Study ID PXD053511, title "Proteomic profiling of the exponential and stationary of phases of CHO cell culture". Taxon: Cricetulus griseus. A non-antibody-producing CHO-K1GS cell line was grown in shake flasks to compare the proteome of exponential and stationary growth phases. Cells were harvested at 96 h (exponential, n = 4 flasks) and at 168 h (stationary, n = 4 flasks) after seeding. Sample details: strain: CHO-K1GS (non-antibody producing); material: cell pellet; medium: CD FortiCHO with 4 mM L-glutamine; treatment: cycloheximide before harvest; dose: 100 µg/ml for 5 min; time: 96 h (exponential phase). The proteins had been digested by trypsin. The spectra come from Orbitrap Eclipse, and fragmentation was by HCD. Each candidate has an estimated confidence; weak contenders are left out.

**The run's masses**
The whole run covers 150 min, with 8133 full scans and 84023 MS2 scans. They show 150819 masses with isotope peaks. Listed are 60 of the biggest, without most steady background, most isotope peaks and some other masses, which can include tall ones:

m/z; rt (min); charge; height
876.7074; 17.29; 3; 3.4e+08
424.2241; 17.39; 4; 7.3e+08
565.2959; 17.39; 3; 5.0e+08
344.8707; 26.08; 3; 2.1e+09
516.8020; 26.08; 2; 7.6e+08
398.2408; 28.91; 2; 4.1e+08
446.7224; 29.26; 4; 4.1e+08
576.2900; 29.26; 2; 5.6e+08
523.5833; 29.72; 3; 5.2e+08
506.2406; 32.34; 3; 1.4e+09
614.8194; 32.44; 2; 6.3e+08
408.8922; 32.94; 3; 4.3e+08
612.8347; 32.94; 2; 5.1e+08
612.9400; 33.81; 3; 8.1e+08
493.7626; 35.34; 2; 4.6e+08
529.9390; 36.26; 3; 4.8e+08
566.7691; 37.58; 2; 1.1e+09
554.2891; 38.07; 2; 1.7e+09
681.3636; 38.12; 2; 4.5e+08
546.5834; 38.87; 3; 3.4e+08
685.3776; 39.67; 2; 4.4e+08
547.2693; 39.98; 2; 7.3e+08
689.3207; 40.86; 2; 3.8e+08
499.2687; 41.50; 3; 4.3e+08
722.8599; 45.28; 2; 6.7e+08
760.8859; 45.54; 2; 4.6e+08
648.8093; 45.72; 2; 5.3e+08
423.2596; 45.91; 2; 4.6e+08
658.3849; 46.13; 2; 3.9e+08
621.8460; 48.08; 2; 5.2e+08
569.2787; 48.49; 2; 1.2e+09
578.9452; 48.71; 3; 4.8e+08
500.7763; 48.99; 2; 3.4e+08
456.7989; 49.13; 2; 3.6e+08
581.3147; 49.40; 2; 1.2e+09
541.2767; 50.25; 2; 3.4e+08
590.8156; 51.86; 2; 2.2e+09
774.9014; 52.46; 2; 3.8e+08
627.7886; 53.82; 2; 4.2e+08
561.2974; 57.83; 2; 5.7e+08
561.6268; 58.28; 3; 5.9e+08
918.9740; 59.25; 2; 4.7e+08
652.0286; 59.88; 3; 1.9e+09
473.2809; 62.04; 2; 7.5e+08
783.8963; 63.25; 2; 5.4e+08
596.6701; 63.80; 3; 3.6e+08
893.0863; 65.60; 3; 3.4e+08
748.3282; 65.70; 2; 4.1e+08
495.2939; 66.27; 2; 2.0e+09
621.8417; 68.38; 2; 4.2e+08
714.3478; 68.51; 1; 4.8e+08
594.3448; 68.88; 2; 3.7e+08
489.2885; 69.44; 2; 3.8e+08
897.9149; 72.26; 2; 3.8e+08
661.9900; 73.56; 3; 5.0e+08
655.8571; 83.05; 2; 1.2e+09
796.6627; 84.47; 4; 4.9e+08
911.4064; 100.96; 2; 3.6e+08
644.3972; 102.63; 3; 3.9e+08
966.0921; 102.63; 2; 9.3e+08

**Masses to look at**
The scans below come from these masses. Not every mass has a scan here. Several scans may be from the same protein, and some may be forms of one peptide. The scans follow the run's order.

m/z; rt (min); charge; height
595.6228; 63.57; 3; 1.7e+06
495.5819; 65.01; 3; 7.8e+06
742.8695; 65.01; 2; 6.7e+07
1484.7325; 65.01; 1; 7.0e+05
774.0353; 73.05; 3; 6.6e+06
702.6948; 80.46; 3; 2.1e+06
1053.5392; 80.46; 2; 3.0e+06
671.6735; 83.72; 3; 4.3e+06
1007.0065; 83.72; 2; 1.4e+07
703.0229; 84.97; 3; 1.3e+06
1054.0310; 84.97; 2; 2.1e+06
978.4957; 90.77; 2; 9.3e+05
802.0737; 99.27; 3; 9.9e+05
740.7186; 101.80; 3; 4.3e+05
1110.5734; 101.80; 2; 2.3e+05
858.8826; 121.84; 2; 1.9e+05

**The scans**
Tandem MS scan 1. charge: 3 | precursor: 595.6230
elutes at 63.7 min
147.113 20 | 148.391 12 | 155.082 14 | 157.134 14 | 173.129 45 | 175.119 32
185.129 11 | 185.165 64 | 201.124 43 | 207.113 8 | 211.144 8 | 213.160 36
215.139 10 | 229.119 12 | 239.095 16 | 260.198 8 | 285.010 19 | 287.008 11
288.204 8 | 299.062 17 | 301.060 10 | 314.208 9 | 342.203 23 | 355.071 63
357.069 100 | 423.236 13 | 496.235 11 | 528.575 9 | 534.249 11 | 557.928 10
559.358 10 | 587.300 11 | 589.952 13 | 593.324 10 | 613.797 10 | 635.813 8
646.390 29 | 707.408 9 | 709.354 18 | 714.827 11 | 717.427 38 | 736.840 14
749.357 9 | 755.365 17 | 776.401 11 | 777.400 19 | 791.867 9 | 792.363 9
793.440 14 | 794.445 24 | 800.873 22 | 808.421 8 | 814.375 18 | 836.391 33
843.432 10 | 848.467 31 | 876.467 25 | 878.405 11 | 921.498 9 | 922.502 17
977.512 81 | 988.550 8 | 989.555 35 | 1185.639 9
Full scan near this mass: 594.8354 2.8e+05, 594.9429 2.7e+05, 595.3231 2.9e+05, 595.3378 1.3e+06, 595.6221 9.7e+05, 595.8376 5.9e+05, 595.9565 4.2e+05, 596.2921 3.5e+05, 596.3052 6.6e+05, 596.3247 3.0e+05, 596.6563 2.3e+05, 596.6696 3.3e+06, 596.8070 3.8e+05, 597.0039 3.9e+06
Candidate: IAQSDYIPTQQDVLR and a calcium ion in place of two protons (+37.947 Da), position not fixed by the fragments
Estimated confidence: 30%
Runners-up: other (70%)
Source protein: Guanine nucleotide-binding protein G(i) subunit alpha-2 (GNAI2, Q3HR13), if the peptide is right
Ions assigned:
a2: 157.134
y1: 175.119
b2: 185.129
y2: 288.204
y13^3+: 534.249
y14^3+: 557.928
prec-NH3^3+: 589.952
y10^2+: 635.813
y12^2+: 736.840
y13-H2O^2+: 791.867
y13-NH3^2+: 792.363
y13^2+: 800.873
y14^2+: 836.391

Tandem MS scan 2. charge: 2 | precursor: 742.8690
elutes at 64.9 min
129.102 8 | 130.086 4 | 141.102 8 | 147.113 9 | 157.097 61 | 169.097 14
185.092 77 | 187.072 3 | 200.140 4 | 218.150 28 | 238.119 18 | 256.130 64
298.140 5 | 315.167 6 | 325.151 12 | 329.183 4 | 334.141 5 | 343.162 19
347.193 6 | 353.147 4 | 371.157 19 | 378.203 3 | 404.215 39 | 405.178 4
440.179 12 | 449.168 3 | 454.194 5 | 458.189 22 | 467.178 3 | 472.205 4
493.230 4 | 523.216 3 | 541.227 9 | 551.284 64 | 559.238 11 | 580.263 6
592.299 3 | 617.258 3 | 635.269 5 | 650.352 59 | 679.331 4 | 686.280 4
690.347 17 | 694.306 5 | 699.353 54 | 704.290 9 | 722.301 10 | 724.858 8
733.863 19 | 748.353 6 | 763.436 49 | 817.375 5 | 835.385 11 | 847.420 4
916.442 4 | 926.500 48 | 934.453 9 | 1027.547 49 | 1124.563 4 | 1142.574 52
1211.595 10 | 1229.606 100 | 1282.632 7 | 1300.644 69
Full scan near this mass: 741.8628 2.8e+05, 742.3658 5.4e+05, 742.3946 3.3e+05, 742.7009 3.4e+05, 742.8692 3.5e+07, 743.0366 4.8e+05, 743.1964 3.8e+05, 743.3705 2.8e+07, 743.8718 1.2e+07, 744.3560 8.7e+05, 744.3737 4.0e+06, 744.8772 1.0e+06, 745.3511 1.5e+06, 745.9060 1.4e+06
Candidate: SPASDTYIVFGEAK
Estimated confidence: 99%
Runners-up: none
Source protein: Nascent polypeptide-associated complex subunit alpha (LOC100762735, A0A8C2QLF0)
Ions assigned:
y1-H2O: 129.102
y1-NH3: 130.086
internal PA-CO: 141.102
y1: 147.113
a2: 157.097
internal PA: 169.097
b2: 185.092
internal GE: 187.072
y2-H2O: 200.140
y2: 218.150
b3-H2O: 238.119
b3: 256.130
a4: 315.167
b4-H2O: 325.151
y3-H2O: 329.183
internal FGE: 334.141
b4: 343.162
y3: 347.193
internal PASD: 371.157
internal TYI: 378.203
y4: 404.215
internal FGEA: 405.178
b5-H2O: 440.179
b5: 458.189
internal SDTY: 467.178
internal PASDT: 472.205
internal DTYI: 493.230
b6-H2O: 541.227
y5: 551.284
b6: 559.238
internal PASDTY: 635.269
y6: 650.352
y13-H2O^2+: 690.347
a7: 694.306
y13^2+: 699.353
b7-H2O: 704.290
b7: 722.301
prec-H2O^2+: 733.863
y7: 763.436
b8-H2O: 817.375
b8: 835.385
b9-H2O: 916.442
y8: 926.500
b9: 934.453
y9: 1027.547
y10-H2O: 1124.563
y10: 1142.574
y11-H2O: 1211.595
y11: 1229.606
y12-H2O: 1282.632
y12: 1300.644

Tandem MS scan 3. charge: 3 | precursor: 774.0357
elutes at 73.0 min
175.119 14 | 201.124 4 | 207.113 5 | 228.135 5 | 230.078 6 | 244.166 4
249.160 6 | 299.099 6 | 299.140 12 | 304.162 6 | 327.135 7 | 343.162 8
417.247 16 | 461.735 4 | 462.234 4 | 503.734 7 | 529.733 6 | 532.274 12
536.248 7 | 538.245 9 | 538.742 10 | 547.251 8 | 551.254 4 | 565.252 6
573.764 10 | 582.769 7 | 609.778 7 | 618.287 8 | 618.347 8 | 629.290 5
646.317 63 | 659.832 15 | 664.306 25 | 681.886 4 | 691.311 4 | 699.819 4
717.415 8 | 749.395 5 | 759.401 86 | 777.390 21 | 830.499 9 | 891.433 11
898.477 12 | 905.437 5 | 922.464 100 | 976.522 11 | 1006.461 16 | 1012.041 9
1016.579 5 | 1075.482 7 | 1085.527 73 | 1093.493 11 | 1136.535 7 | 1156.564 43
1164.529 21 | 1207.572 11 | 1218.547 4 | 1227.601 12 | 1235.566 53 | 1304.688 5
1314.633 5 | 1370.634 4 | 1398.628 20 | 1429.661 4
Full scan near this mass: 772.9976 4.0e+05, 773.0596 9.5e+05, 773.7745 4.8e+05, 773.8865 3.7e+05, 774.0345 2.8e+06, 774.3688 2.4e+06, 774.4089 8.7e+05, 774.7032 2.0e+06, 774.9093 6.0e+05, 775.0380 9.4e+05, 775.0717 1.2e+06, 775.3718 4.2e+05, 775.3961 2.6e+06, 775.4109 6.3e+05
Candidate: SREYQLNDSAAYYLNDLER
Estimated confidence: 99%
Runners-up: none
Source protein: Guanine nucleotide-binding protein G(i) subunit alpha-2 (GNAI2, Q3HR13)
Ions assigned:
y1: 175.119
internal LN: 228.135
internal ND: 230.078
internal YY-CO: 299.140
y2: 304.162
internal YY: 327.135
internal LND: 343.162
y3: 417.247
y7^2+: 461.735
y7^2+ isotope: 462.234
b8^2+: 503.734
y4: 532.274
b4: 536.248
b9-H2O^2+: 538.245
b9-NH3^2+: 538.742
b9^2+: 547.251
b10-H2O^2+: 573.764
b10^2+: 582.769
b11-NH3^2+: 609.778
b11^2+: 618.287
y5-NH3: 629.290
y5: 646.317
b5: 664.306
b12-NH3^2+: 691.311
b12^2+: 699.819
a6: 749.395
y6: 759.401
b6: 777.390
b7: 891.433
y7-NH3: 905.437
y7: 922.464
b8: 1006.461
b9-H2O: 1075.482
y8: 1085.527
b9: 1093.493
a10: 1136.535
y9: 1156.564
b10: 1164.529
a11: 1207.572
b11-NH3: 1218.547
y10: 1227.601
b11: 1235.566
y11: 1314.633
a12: 1370.634
b12: 1398.628
y12: 1429.661
Probably mixed in: GSVSSNWIVGATLEK (2+), giving y6 618.347, y7 717.415, y8 830.499, y9 1016.579, y12 1304.688

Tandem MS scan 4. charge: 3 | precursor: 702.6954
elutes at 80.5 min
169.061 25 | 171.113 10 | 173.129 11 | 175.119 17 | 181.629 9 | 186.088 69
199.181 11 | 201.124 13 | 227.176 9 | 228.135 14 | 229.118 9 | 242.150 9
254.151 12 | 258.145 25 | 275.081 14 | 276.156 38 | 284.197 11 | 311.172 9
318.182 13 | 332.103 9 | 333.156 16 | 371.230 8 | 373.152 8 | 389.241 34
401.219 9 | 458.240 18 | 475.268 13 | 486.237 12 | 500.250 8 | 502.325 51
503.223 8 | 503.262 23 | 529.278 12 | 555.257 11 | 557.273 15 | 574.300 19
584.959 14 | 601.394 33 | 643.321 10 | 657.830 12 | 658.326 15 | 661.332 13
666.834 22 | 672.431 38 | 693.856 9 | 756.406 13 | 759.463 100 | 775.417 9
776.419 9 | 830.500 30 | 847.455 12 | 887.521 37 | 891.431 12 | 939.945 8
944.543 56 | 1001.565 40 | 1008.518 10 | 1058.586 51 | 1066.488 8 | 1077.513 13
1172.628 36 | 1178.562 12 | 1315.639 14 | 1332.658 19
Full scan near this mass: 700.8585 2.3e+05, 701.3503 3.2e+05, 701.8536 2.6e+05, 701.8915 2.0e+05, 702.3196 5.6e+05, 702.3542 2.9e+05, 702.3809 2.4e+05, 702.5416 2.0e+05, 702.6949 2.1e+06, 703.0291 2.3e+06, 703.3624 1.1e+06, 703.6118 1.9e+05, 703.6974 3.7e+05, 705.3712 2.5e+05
Candidate: GQFGLASIC(+57.02)NGGGGASAVLIEK
Estimated confidence: 99%
Runners-up: none
Source protein: Acetyl-CoA acetyltransferase, mitochondrial (Acat1, G3I0C8)
Ions assigned:
b2-NH3: 169.061
internal GL: 171.113
internal SI-CO: 173.129
b2: 186.088
internal LI-CO: 199.181
internal SI: 201.124
internal LI: 227.176
internal GLA: 242.150
y2-H2O: 258.145
internal C(+57.02)N: 275.081
y2: 276.156
internal AVL: 284.197
internal FGL: 318.182
internal C(+57.02)NG: 332.103
b3: 333.156
y3-H2O: 371.230
b4-NH3: 373.152
y3: 389.241
a5: 475.268
b5-NH3: 486.237
y4: 502.325
b5: 503.262
b6-NH3: 557.273
b6: 574.300
y5: 601.394
b7-H2O: 643.321
y14-H2O^2+: 657.830
y14-NH3^2+: 658.326
b7: 661.332
y14^2+: 666.834
y6: 672.431
b8-H2O: 756.406
y7: 759.463
y8: 830.500
y9: 887.521
y10: 944.543
y11: 1001.565
y12: 1058.586
y13: 1172.628
y14-NH3: 1315.639
y14: 1332.658

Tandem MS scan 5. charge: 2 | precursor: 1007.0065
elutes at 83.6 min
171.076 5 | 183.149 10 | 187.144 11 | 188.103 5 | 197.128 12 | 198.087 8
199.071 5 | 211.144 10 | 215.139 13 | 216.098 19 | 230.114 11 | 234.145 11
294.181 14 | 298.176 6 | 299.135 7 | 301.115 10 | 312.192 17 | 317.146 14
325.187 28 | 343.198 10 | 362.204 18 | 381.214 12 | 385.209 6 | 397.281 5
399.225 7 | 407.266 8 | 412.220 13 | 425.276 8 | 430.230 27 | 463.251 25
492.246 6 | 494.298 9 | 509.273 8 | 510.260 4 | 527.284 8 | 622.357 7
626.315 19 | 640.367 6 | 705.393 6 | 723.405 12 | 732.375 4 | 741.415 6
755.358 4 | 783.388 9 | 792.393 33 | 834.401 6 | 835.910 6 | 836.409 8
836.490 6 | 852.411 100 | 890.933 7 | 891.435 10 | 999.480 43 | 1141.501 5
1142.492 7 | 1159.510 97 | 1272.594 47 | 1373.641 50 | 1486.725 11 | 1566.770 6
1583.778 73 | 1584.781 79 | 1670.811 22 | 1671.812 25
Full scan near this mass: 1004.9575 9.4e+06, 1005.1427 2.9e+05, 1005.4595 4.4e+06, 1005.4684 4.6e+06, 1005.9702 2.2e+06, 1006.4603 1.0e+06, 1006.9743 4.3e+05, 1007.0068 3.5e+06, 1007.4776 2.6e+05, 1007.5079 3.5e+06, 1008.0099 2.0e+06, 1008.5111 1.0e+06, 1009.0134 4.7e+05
Candidate: ITQSPLTIC(+57.02)FPEYTGASK
Estimated confidence: 99%
Runners-up: none
Source protein: Guanine nucleotide-binding protein G(i) subunit alpha-2 (GNAI2, Q3HR13)
Ions assigned:
internal PL-CO: 183.149
a2: 187.144
internal QS-CO: 188.103
b2-H2O: 197.128
internal QS-H2O: 198.087
internal PL: 211.144
b2: 215.139
internal QS: 216.098
internal TQ: 230.114
y2: 234.145
internal PLT-H2O: 294.181
internal SPL: 298.176
internal TQS-H2O: 299.135
internal PLT: 312.192
internal TQS: 317.146
b3-H2O: 325.187
b3: 343.198
y4: 362.204
internal SPLT: 399.225
b4-H2O: 412.220
internal PLTI: 425.276
b4: 430.230
y5: 463.251
b5-H2O: 509.273
b5-NH3: 510.260
b5: 527.284
b6-H2O: 622.357
y6: 626.315
b6: 640.367
b7-H2O: 723.405
internal PLTIC(+57.02)F: 732.375
b7: 741.415
y7: 755.358
y14-H2O^2+: 783.388
y14^2+: 792.393
y8-H2O: 834.401
y15^2+: 835.910
y15^2+ isotope: 836.409
b8-H2O: 836.490
y8: 852.411
y16-H2O^2+: 890.933
y16-H2O^2+ isotope: 891.435
y9: 999.480
y10-H2O: 1141.501
y10-NH3: 1142.492
y10: 1159.510
y11: 1272.594
y12: 1373.641
y13: 1486.725
y14: 1583.778
y14 isotope: 1584.781
y15: 1670.811
y15 isotope: 1671.812

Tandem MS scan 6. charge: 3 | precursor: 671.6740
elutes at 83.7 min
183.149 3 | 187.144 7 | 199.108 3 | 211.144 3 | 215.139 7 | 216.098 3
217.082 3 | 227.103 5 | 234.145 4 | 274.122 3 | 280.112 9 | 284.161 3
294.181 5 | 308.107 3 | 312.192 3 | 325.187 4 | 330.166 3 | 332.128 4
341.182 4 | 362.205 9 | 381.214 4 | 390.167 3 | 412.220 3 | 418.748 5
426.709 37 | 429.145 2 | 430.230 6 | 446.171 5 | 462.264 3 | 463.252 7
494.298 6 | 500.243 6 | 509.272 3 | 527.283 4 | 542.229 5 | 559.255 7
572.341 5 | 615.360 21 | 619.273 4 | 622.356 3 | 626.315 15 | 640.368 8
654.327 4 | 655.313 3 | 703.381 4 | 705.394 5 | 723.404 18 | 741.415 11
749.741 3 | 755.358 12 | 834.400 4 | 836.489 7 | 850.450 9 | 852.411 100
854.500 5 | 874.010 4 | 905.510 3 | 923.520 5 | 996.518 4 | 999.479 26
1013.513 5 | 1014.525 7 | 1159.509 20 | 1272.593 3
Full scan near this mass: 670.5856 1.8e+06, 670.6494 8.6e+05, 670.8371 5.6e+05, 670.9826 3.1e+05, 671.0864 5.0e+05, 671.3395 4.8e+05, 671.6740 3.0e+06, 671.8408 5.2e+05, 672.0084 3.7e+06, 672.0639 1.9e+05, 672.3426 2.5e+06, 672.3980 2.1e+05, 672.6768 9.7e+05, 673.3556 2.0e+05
The same neutral mass as scan 5, at another charge and at about the same time. Recurring here: scan 5's y4, y5, y6, y7, y8, y9, y10 and y11.
Candidate: ITQSPLTIC(+57.02)FPEYTGASK
Estimated confidence: 99%
Runners-up: none
Source protein: Guanine nucleotide-binding protein G(i) subunit alpha-2 (GNAI2, Q3HR13)
Ions assigned:
internal PL-CO: 183.149
a2: 187.144
internal PE-CO: 199.108
internal PL: 211.144
b2: 215.139
internal QS: 216.098
internal PE: 227.103
y2: 234.145
internal IC(+57.02): 274.122
internal C(+57.02)F-CO: 280.112
internal PLT-H2O: 294.181
internal C(+57.02)F: 308.107
internal PLT: 312.192
b3-H2O: 325.187
y4: 362.205
internal PEY: 390.167
b4-H2O: 412.220
y8^2+: 426.709
b4: 430.230
y5: 463.252
y9^2+: 500.243
b5-H2O: 509.272
b5: 527.283
internal PEYTGA: 619.273
b6-H2O: 622.356
y6: 626.315
b6: 640.368
b7-H2O: 723.404
b7: 741.415
y7: 755.358
y8-H2O: 834.400
b8-H2O: 836.489
y8: 852.411
b8: 854.500
b9-H2O: 996.518
y9: 999.479
b9: 1014.525
y10: 1159.509
y11: 1272.593

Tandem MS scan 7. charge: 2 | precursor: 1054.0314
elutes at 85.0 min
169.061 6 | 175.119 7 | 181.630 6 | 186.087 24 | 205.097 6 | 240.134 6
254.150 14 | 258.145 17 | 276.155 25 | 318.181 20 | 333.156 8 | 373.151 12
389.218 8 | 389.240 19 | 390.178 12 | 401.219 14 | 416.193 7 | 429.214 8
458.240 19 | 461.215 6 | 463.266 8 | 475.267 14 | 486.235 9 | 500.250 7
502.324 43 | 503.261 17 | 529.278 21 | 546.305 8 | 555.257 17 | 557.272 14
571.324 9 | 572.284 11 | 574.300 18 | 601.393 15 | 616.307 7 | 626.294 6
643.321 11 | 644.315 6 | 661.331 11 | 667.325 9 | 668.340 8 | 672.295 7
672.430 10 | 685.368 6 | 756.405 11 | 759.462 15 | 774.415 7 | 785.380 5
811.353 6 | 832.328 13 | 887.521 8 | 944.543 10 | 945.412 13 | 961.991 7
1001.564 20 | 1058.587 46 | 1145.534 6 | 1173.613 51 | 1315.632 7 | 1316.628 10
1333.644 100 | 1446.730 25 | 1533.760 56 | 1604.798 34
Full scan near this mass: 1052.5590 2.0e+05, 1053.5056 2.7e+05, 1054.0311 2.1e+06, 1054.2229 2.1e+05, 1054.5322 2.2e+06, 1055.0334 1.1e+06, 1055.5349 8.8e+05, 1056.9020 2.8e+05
Relative to scan 4, the neutral mass is about 0.98 Da heavier. The peaks in common include that scan's y4, y5, y6, y7, y9, y10, y11 and y12. Moved by the same mass, divided by the ion's charge: scan 4's y13 to 1173.613, y14 to 1333.644, y14^2+ to 667.325.
Candidate: GQFGLASIC(+57.02)N(+0.98)GGGGASAVLIEK
Estimated confidence: 99%
Runners-up: none
Source protein: Acetyl-CoA acetyltransferase, mitochondrial (Acat1, G3I0C8)
Ions assigned:
b2-NH3: 169.061
b2: 186.087
internal FG: 205.097
y2-H2O: 258.145
y2: 276.155
internal FGL: 318.181
b3: 333.156
b4-NH3: 373.151
internal FGLA: 389.218
y3: 389.240
b4: 390.178
a5: 475.267
b5-NH3: 486.235
y4: 502.324
b5: 503.261
a6: 546.305
b6-NH3: 557.272
b6: 574.300
y5: 601.393
b7-H2O: 643.321
b7: 661.331
y14^2+: 667.325
y6: 672.430
b8-H2O: 756.405
y7: 759.462
b8: 774.415
y9: 887.521
y10: 944.543
y11: 1001.564
y12: 1058.587
y13: 1173.613
y14-H2O: 1315.632
y14-NH3: 1316.628
y14: 1333.644
y15: 1446.730
y16: 1533.760
y17: 1604.798

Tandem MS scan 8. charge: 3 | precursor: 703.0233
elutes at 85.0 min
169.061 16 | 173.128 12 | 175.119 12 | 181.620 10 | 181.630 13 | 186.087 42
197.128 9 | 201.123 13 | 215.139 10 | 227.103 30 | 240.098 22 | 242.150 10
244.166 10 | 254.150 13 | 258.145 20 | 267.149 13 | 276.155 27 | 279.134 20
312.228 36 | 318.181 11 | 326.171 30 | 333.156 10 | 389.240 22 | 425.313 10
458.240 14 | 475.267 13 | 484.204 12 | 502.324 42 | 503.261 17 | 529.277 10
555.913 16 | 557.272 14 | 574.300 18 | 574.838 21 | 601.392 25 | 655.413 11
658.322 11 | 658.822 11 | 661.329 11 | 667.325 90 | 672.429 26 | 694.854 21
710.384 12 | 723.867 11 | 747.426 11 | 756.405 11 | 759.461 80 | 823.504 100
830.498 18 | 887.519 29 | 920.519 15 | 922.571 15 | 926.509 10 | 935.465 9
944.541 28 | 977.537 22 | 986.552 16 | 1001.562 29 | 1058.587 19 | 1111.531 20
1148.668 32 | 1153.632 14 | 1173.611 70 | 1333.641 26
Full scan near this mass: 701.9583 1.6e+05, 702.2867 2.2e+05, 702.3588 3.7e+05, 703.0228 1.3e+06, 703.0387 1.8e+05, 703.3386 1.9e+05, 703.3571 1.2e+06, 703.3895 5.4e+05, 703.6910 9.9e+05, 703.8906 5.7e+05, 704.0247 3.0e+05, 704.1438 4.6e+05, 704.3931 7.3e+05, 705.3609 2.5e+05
Same neutral mass as scan 7, in a different charge state and at about the same time. The peaks in common include scan 7's y7, y9, y10, y11, y12, y13, y14 and y14^2+.
Candidate: GQFGLASIC(+57.02)N(+0.98)GGGGASAVLIEK
Estimated confidence: 99%
Runners-up: none
Source protein: Acetyl-CoA acetyltransferase, mitochondrial (Acat1, G3I0C8)
Ions assigned:
b2-NH3: 169.061
internal SI-CO: 173.128
b2: 186.087
internal SI: 201.123
internal GLA: 242.150
y2-H2O: 258.145
y2: 276.155
internal FGL: 318.181
b3: 333.156
y3: 389.240
a5: 475.267
y4: 502.324
b5: 503.261
b6-NH3: 557.272
b6: 574.300
y5: 601.392
y14-H2O^2+: 658.322
y14-H2O^2+ isotope: 658.822
b7: 661.329
y14^2+: 667.325
y6: 672.429
y15^2+: 723.867
b8-H2O: 756.405
y7: 759.461
y8: 830.498
y9: 887.519
y10: 944.541
y11: 1001.562
y12: 1058.587
y13: 1173.611
y14: 1333.641

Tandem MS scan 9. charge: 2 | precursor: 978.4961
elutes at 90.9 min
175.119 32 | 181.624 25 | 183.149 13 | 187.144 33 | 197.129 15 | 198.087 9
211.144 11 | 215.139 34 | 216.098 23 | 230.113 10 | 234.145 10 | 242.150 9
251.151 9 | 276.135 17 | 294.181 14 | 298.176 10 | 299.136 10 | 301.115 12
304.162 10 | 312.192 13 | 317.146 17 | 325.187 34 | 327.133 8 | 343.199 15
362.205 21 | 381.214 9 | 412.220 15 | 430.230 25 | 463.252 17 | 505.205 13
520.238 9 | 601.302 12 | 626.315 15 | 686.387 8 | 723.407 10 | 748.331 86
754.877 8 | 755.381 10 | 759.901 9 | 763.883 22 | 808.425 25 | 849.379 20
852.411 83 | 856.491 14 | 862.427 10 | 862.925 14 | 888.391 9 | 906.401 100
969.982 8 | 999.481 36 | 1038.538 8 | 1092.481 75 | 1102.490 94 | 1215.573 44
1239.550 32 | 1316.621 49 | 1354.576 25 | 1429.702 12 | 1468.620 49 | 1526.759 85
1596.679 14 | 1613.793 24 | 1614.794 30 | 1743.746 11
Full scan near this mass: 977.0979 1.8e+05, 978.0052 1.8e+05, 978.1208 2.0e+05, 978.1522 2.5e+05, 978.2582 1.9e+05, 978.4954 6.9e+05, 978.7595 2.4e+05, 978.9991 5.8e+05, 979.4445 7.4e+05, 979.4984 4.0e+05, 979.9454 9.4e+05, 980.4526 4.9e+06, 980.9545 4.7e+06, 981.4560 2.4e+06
Compared with scan 5, this peptide measures about 57.02 Da lighter. Shared peaks include scan 5's b3, b4, y2, y4, y5, y6, y8 and y9. Shifted by that mass: scan 5's y10 to 1102.490, y11 to 1215.573, y12 to 1316.621, y13 to 1429.702, y14 to 1526.759.
Candidate: ITQSPLTICFPEYTGASK
Estimated confidence: 99%
Runners-up: none
Source protein: Guanine nucleotide-binding protein G(i) subunit alpha-2 (GNAI2, Q3HR13)
Ions assigned:
internal PL-CO: 183.149
a2: 187.144
b2-H2O: 197.129
internal QS-H2O: 198.087
internal PL: 211.144
b2: 215.139
internal QS: 216.098
internal TQ: 230.113
y2: 234.145
internal PLT-H2O: 294.181
internal SPL: 298.176
internal TQS-H2O: 299.136
internal PLT: 312.192
internal TQS: 317.146
b3-H2O: 325.187
b3: 343.199
y4: 362.205
b4-H2O: 412.220
b4: 430.230
y5: 463.252
y6: 626.315
b7-H2O: 723.407
y14-H2O^2+: 754.877
y14-H2O^2+ isotope: 755.381
y14^2+: 763.883
y8: 852.411
y16-H2O^2+: 862.427
y16-H2O^2+ isotope: 862.925
prec-NH3^2+: 969.982
y9: 999.481
y10: 1102.490
y11: 1215.573
y12: 1316.621
y13: 1429.702
y14: 1526.759
y15: 1613.793
y15 isotope: 1614.794

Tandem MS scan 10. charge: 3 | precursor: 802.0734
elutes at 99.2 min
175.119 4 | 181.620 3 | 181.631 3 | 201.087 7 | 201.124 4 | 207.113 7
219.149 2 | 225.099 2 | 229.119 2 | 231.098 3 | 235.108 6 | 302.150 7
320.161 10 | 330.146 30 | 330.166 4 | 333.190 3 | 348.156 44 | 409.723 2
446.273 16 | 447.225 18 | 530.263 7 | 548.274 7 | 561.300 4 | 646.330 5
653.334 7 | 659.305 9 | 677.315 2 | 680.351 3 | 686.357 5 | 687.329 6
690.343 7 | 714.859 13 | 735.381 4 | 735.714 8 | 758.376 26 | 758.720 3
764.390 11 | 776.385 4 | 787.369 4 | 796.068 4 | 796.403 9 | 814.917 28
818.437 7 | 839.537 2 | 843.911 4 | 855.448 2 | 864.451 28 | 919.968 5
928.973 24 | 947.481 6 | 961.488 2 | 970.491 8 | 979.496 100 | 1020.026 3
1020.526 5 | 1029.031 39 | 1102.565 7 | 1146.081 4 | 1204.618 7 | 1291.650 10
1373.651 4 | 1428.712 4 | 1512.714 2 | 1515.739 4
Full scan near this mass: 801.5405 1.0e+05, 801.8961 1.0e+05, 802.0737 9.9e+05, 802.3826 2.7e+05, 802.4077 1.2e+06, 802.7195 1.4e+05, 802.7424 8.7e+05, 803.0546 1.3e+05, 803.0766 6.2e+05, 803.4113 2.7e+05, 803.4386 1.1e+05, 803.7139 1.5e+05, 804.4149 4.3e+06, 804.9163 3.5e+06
Candidate: (+42.01)-ASFVTEVLSHSGSLEKEDLGTR
Estimated confidence: 99%
Runners-up: none
Source protein: Centromere/kinetochore protein zw10 homolog (Zw10, G3ILM5)
Ions assigned:
y1: 175.119
b2: 201.087
internal VT: 201.124
internal SF-CO: 207.113
internal SH: 225.099
internal EV: 229.119
internal TE: 231.098
internal SF: 235.108
a3: 320.161
b3-H2O: 330.146
internal VTE: 330.166
y3: 333.190
b3: 348.156
y7^2+: 409.723
y4: 446.273
b4: 447.225
b5-H2O: 530.263
b5: 548.274
y5: 561.300
y12^2+: 646.330
b6-H2O: 659.305
b6: 677.315
y19^3+: 686.357
y6: 690.343
y13^2+: 714.859
y20^3+: 735.381
y20^3+ isotope: 735.714
y14^2+: 758.376
y21^3+: 764.390
b7: 776.385
prec-H2O^3+: 796.068
prec-NH3^3+: 796.403
y15^2+: 814.917
y7: 818.437
y16-H2O^2+: 855.448
y16^2+: 864.451
y17-H2O^2+: 919.968
y17^2+: 928.973
y8: 947.481
y18-H2O^2+: 970.491
y18^2+: 979.496
y19-H2O^2+: 1020.026
y19-NH3^2+: 1020.526
y19^2+: 1029.031
y20^2+: 1102.565
y21^2+: 1146.081
y11: 1204.618
y12: 1291.650
y13: 1428.712
y14: 1515.739

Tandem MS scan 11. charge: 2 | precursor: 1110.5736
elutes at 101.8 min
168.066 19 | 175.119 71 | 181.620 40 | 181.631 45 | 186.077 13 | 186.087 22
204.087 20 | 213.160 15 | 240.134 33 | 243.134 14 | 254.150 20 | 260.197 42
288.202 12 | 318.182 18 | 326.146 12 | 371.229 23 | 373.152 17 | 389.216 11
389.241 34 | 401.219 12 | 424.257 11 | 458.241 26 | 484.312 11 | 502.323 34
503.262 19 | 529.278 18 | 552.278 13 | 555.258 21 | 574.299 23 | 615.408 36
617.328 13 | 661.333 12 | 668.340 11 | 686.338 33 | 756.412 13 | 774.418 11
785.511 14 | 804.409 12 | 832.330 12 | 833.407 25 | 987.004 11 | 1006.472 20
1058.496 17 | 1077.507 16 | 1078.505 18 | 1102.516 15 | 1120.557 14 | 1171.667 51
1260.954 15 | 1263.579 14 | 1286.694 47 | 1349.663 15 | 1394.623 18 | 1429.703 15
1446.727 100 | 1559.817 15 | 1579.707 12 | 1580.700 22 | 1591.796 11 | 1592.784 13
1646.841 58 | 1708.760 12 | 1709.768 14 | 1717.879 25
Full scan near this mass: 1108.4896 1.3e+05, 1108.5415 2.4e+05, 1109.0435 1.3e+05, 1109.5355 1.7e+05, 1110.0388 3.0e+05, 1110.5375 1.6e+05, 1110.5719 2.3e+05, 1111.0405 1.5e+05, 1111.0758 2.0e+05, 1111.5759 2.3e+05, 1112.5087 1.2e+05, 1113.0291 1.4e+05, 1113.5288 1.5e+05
Compared with scan 7, this peptide measures about 113.08 Da heavier. The peaks in common include scan 7's b2, b5, b6, b7 and b8. Shifted by that mass: that scan's y2 to 389.241 (y3 here), y3 to 502.323 (y4 here), y4 to 615.408 (y5 here), y6 to 785.511 (y7 here), y12 to 1171.667 (y13 here).
Candidate: GQFGLASIC(+57.02)N(+0.98)GGGGASAVLIEKL
Estimated confidence: 99%
Runners-up: none
Source protein: Acetyl-CoA acetyltransferase, mitochondrial (Acat1, G3I0C8)
Ions assigned:
b2: 186.087
internal VL: 213.160
internal IE: 243.134
y2: 260.197
internal FGL: 318.182
y3-H2O: 371.229
b4-NH3: 373.152
internal FGLA: 389.216
y3: 389.241
y4-H2O: 484.312
y4: 502.323
b5: 503.262
b6: 574.299
y5: 615.408
b7: 661.333
b8: 774.418
y7: 785.511
y13: 1171.667
y14: 1286.694
y15-NH3: 1429.703
y15: 1446.727
y16: 1559.817
y17: 1646.841
y18: 1717.879

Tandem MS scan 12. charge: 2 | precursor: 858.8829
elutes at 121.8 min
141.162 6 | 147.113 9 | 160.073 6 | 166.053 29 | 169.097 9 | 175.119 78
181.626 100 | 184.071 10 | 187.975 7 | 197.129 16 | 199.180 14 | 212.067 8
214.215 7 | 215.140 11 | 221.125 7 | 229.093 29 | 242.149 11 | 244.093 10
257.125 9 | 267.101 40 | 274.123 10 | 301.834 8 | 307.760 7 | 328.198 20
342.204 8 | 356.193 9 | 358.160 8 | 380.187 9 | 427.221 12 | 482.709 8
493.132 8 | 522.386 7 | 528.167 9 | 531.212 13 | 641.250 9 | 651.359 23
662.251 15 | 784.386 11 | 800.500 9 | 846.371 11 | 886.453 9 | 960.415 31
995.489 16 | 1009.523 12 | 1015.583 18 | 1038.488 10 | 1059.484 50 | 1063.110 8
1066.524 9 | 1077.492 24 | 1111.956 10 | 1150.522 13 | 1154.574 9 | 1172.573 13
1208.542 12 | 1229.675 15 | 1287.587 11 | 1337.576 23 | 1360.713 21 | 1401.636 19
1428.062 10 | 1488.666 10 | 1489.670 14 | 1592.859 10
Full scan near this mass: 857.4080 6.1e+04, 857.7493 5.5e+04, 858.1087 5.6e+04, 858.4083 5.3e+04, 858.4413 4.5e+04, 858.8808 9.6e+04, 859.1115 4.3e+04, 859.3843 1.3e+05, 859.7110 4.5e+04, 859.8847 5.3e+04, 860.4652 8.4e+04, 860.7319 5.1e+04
Candidate: NNSNDIVNAIMELTM(+15.99) with a sodium ion in place of a proton (+21.982 Da); the site is not settled
Estimated confidence: 90%
Runners-up: none
Source protein: Nascent polypeptide-associated complex subunit alpha (LOC100762735, A0A8C2QLF0)
Ions assigned:
y1: 166.053
b2-NH3: 212.067
b2: 229.093
y2: 267.101
y3: 380.187
b5-NH3: 528.167
y4: 531.212
b6-NH3: 641.250
y5: 662.251
y7: 846.371
y8: 960.415
y9-CH4SO: 995.489
b10-NH3: 1038.488
y9: 1059.484
y10: 1172.573
y11: 1287.587
b12: 1337.576
y12: 1401.636
y13: 1488.666
y13 isotope: 1489.670

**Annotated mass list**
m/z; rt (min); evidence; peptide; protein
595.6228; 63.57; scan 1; IAQSDYIPTQQDVLR plus a calcium ion in place of two protons (+37.947 Da), site not determined (only a guess); GNAI2, if the peptide is right
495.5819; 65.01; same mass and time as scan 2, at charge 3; SPASDTYIVFGEAK; Nascent polypeptide-associated complex subunit alpha (A0A8C2QLF0)
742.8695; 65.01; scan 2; SPASDTYIVFGEAK; Nascent polypeptide-associated complex subunit alpha (A0A8C2QLF0)
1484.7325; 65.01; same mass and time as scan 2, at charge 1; SPASDTYIVFGEAK; Nascent polypeptide-associated complex subunit alpha (A0A8C2QLF0)
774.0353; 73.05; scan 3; SREYQLNDSAAYYLNDLER; GNAI2
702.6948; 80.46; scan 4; GQFGLASIC(+57.02)NGGGGASAVLIEK; Acat1
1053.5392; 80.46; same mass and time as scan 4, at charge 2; GQFGLASIC(+57.02)NGGGGASAVLIEK; Acat1
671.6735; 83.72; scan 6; ITQSPLTIC(+57.02)FPEYTGASK; GNAI2
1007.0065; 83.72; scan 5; ITQSPLTIC(+57.02)FPEYTGASK; GNAI2
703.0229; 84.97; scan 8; GQFGLASIC(+57.02)N(+0.98)GGGGASAVLIEK; Acat1
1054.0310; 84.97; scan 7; GQFGLASIC(+57.02)N(+0.98)GGGGASAVLIEK; Acat1
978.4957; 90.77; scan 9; ITQSPLTICFPEYTGASK; GNAI2
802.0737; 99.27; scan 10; (+42.01)-ASFVTEVLSHSGSLEKEDLGTR; Zw10
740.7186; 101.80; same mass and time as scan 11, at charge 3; GQFGLASIC(+57.02)N(+0.98)GGGGASAVLIEKL; Acat1
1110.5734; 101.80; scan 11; GQFGLASIC(+57.02)N(+0.98)GGGGASAVLIEKL; Acat1
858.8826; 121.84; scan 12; NNSNDIVNAIMELTM(+15.99) with a sodium ion in place of a proton (+21.982 Da) (unlocalised); Nascent polypeptide-associated complex subunit alpha (A0A8C2QLF0)

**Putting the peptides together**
- Scans 2 and 12: 2 peptides of Nascent polypeptide-associated complex subunit alpha (LOC100762735, A0A8C2QLF0). These scans cover residues 114-127 and 201-215 of its 215 residues.
- Scans 3, 5, 6 and 9: 2 peptides of Guanine nucleotide-binding protein G(i) subunit alpha-2 (GNAI2, Q3HR13). These scans cover residues 144-162 and 279-296 of its 355 residues. Scan 1 may belong here too.
- Scans 4, 7, 8 and 11: 2 peptides of Acetyl-CoA acetyltransferase, mitochondrial (Acat1, G3I0C8). These scans cover residues 402-424 of its 424 residues.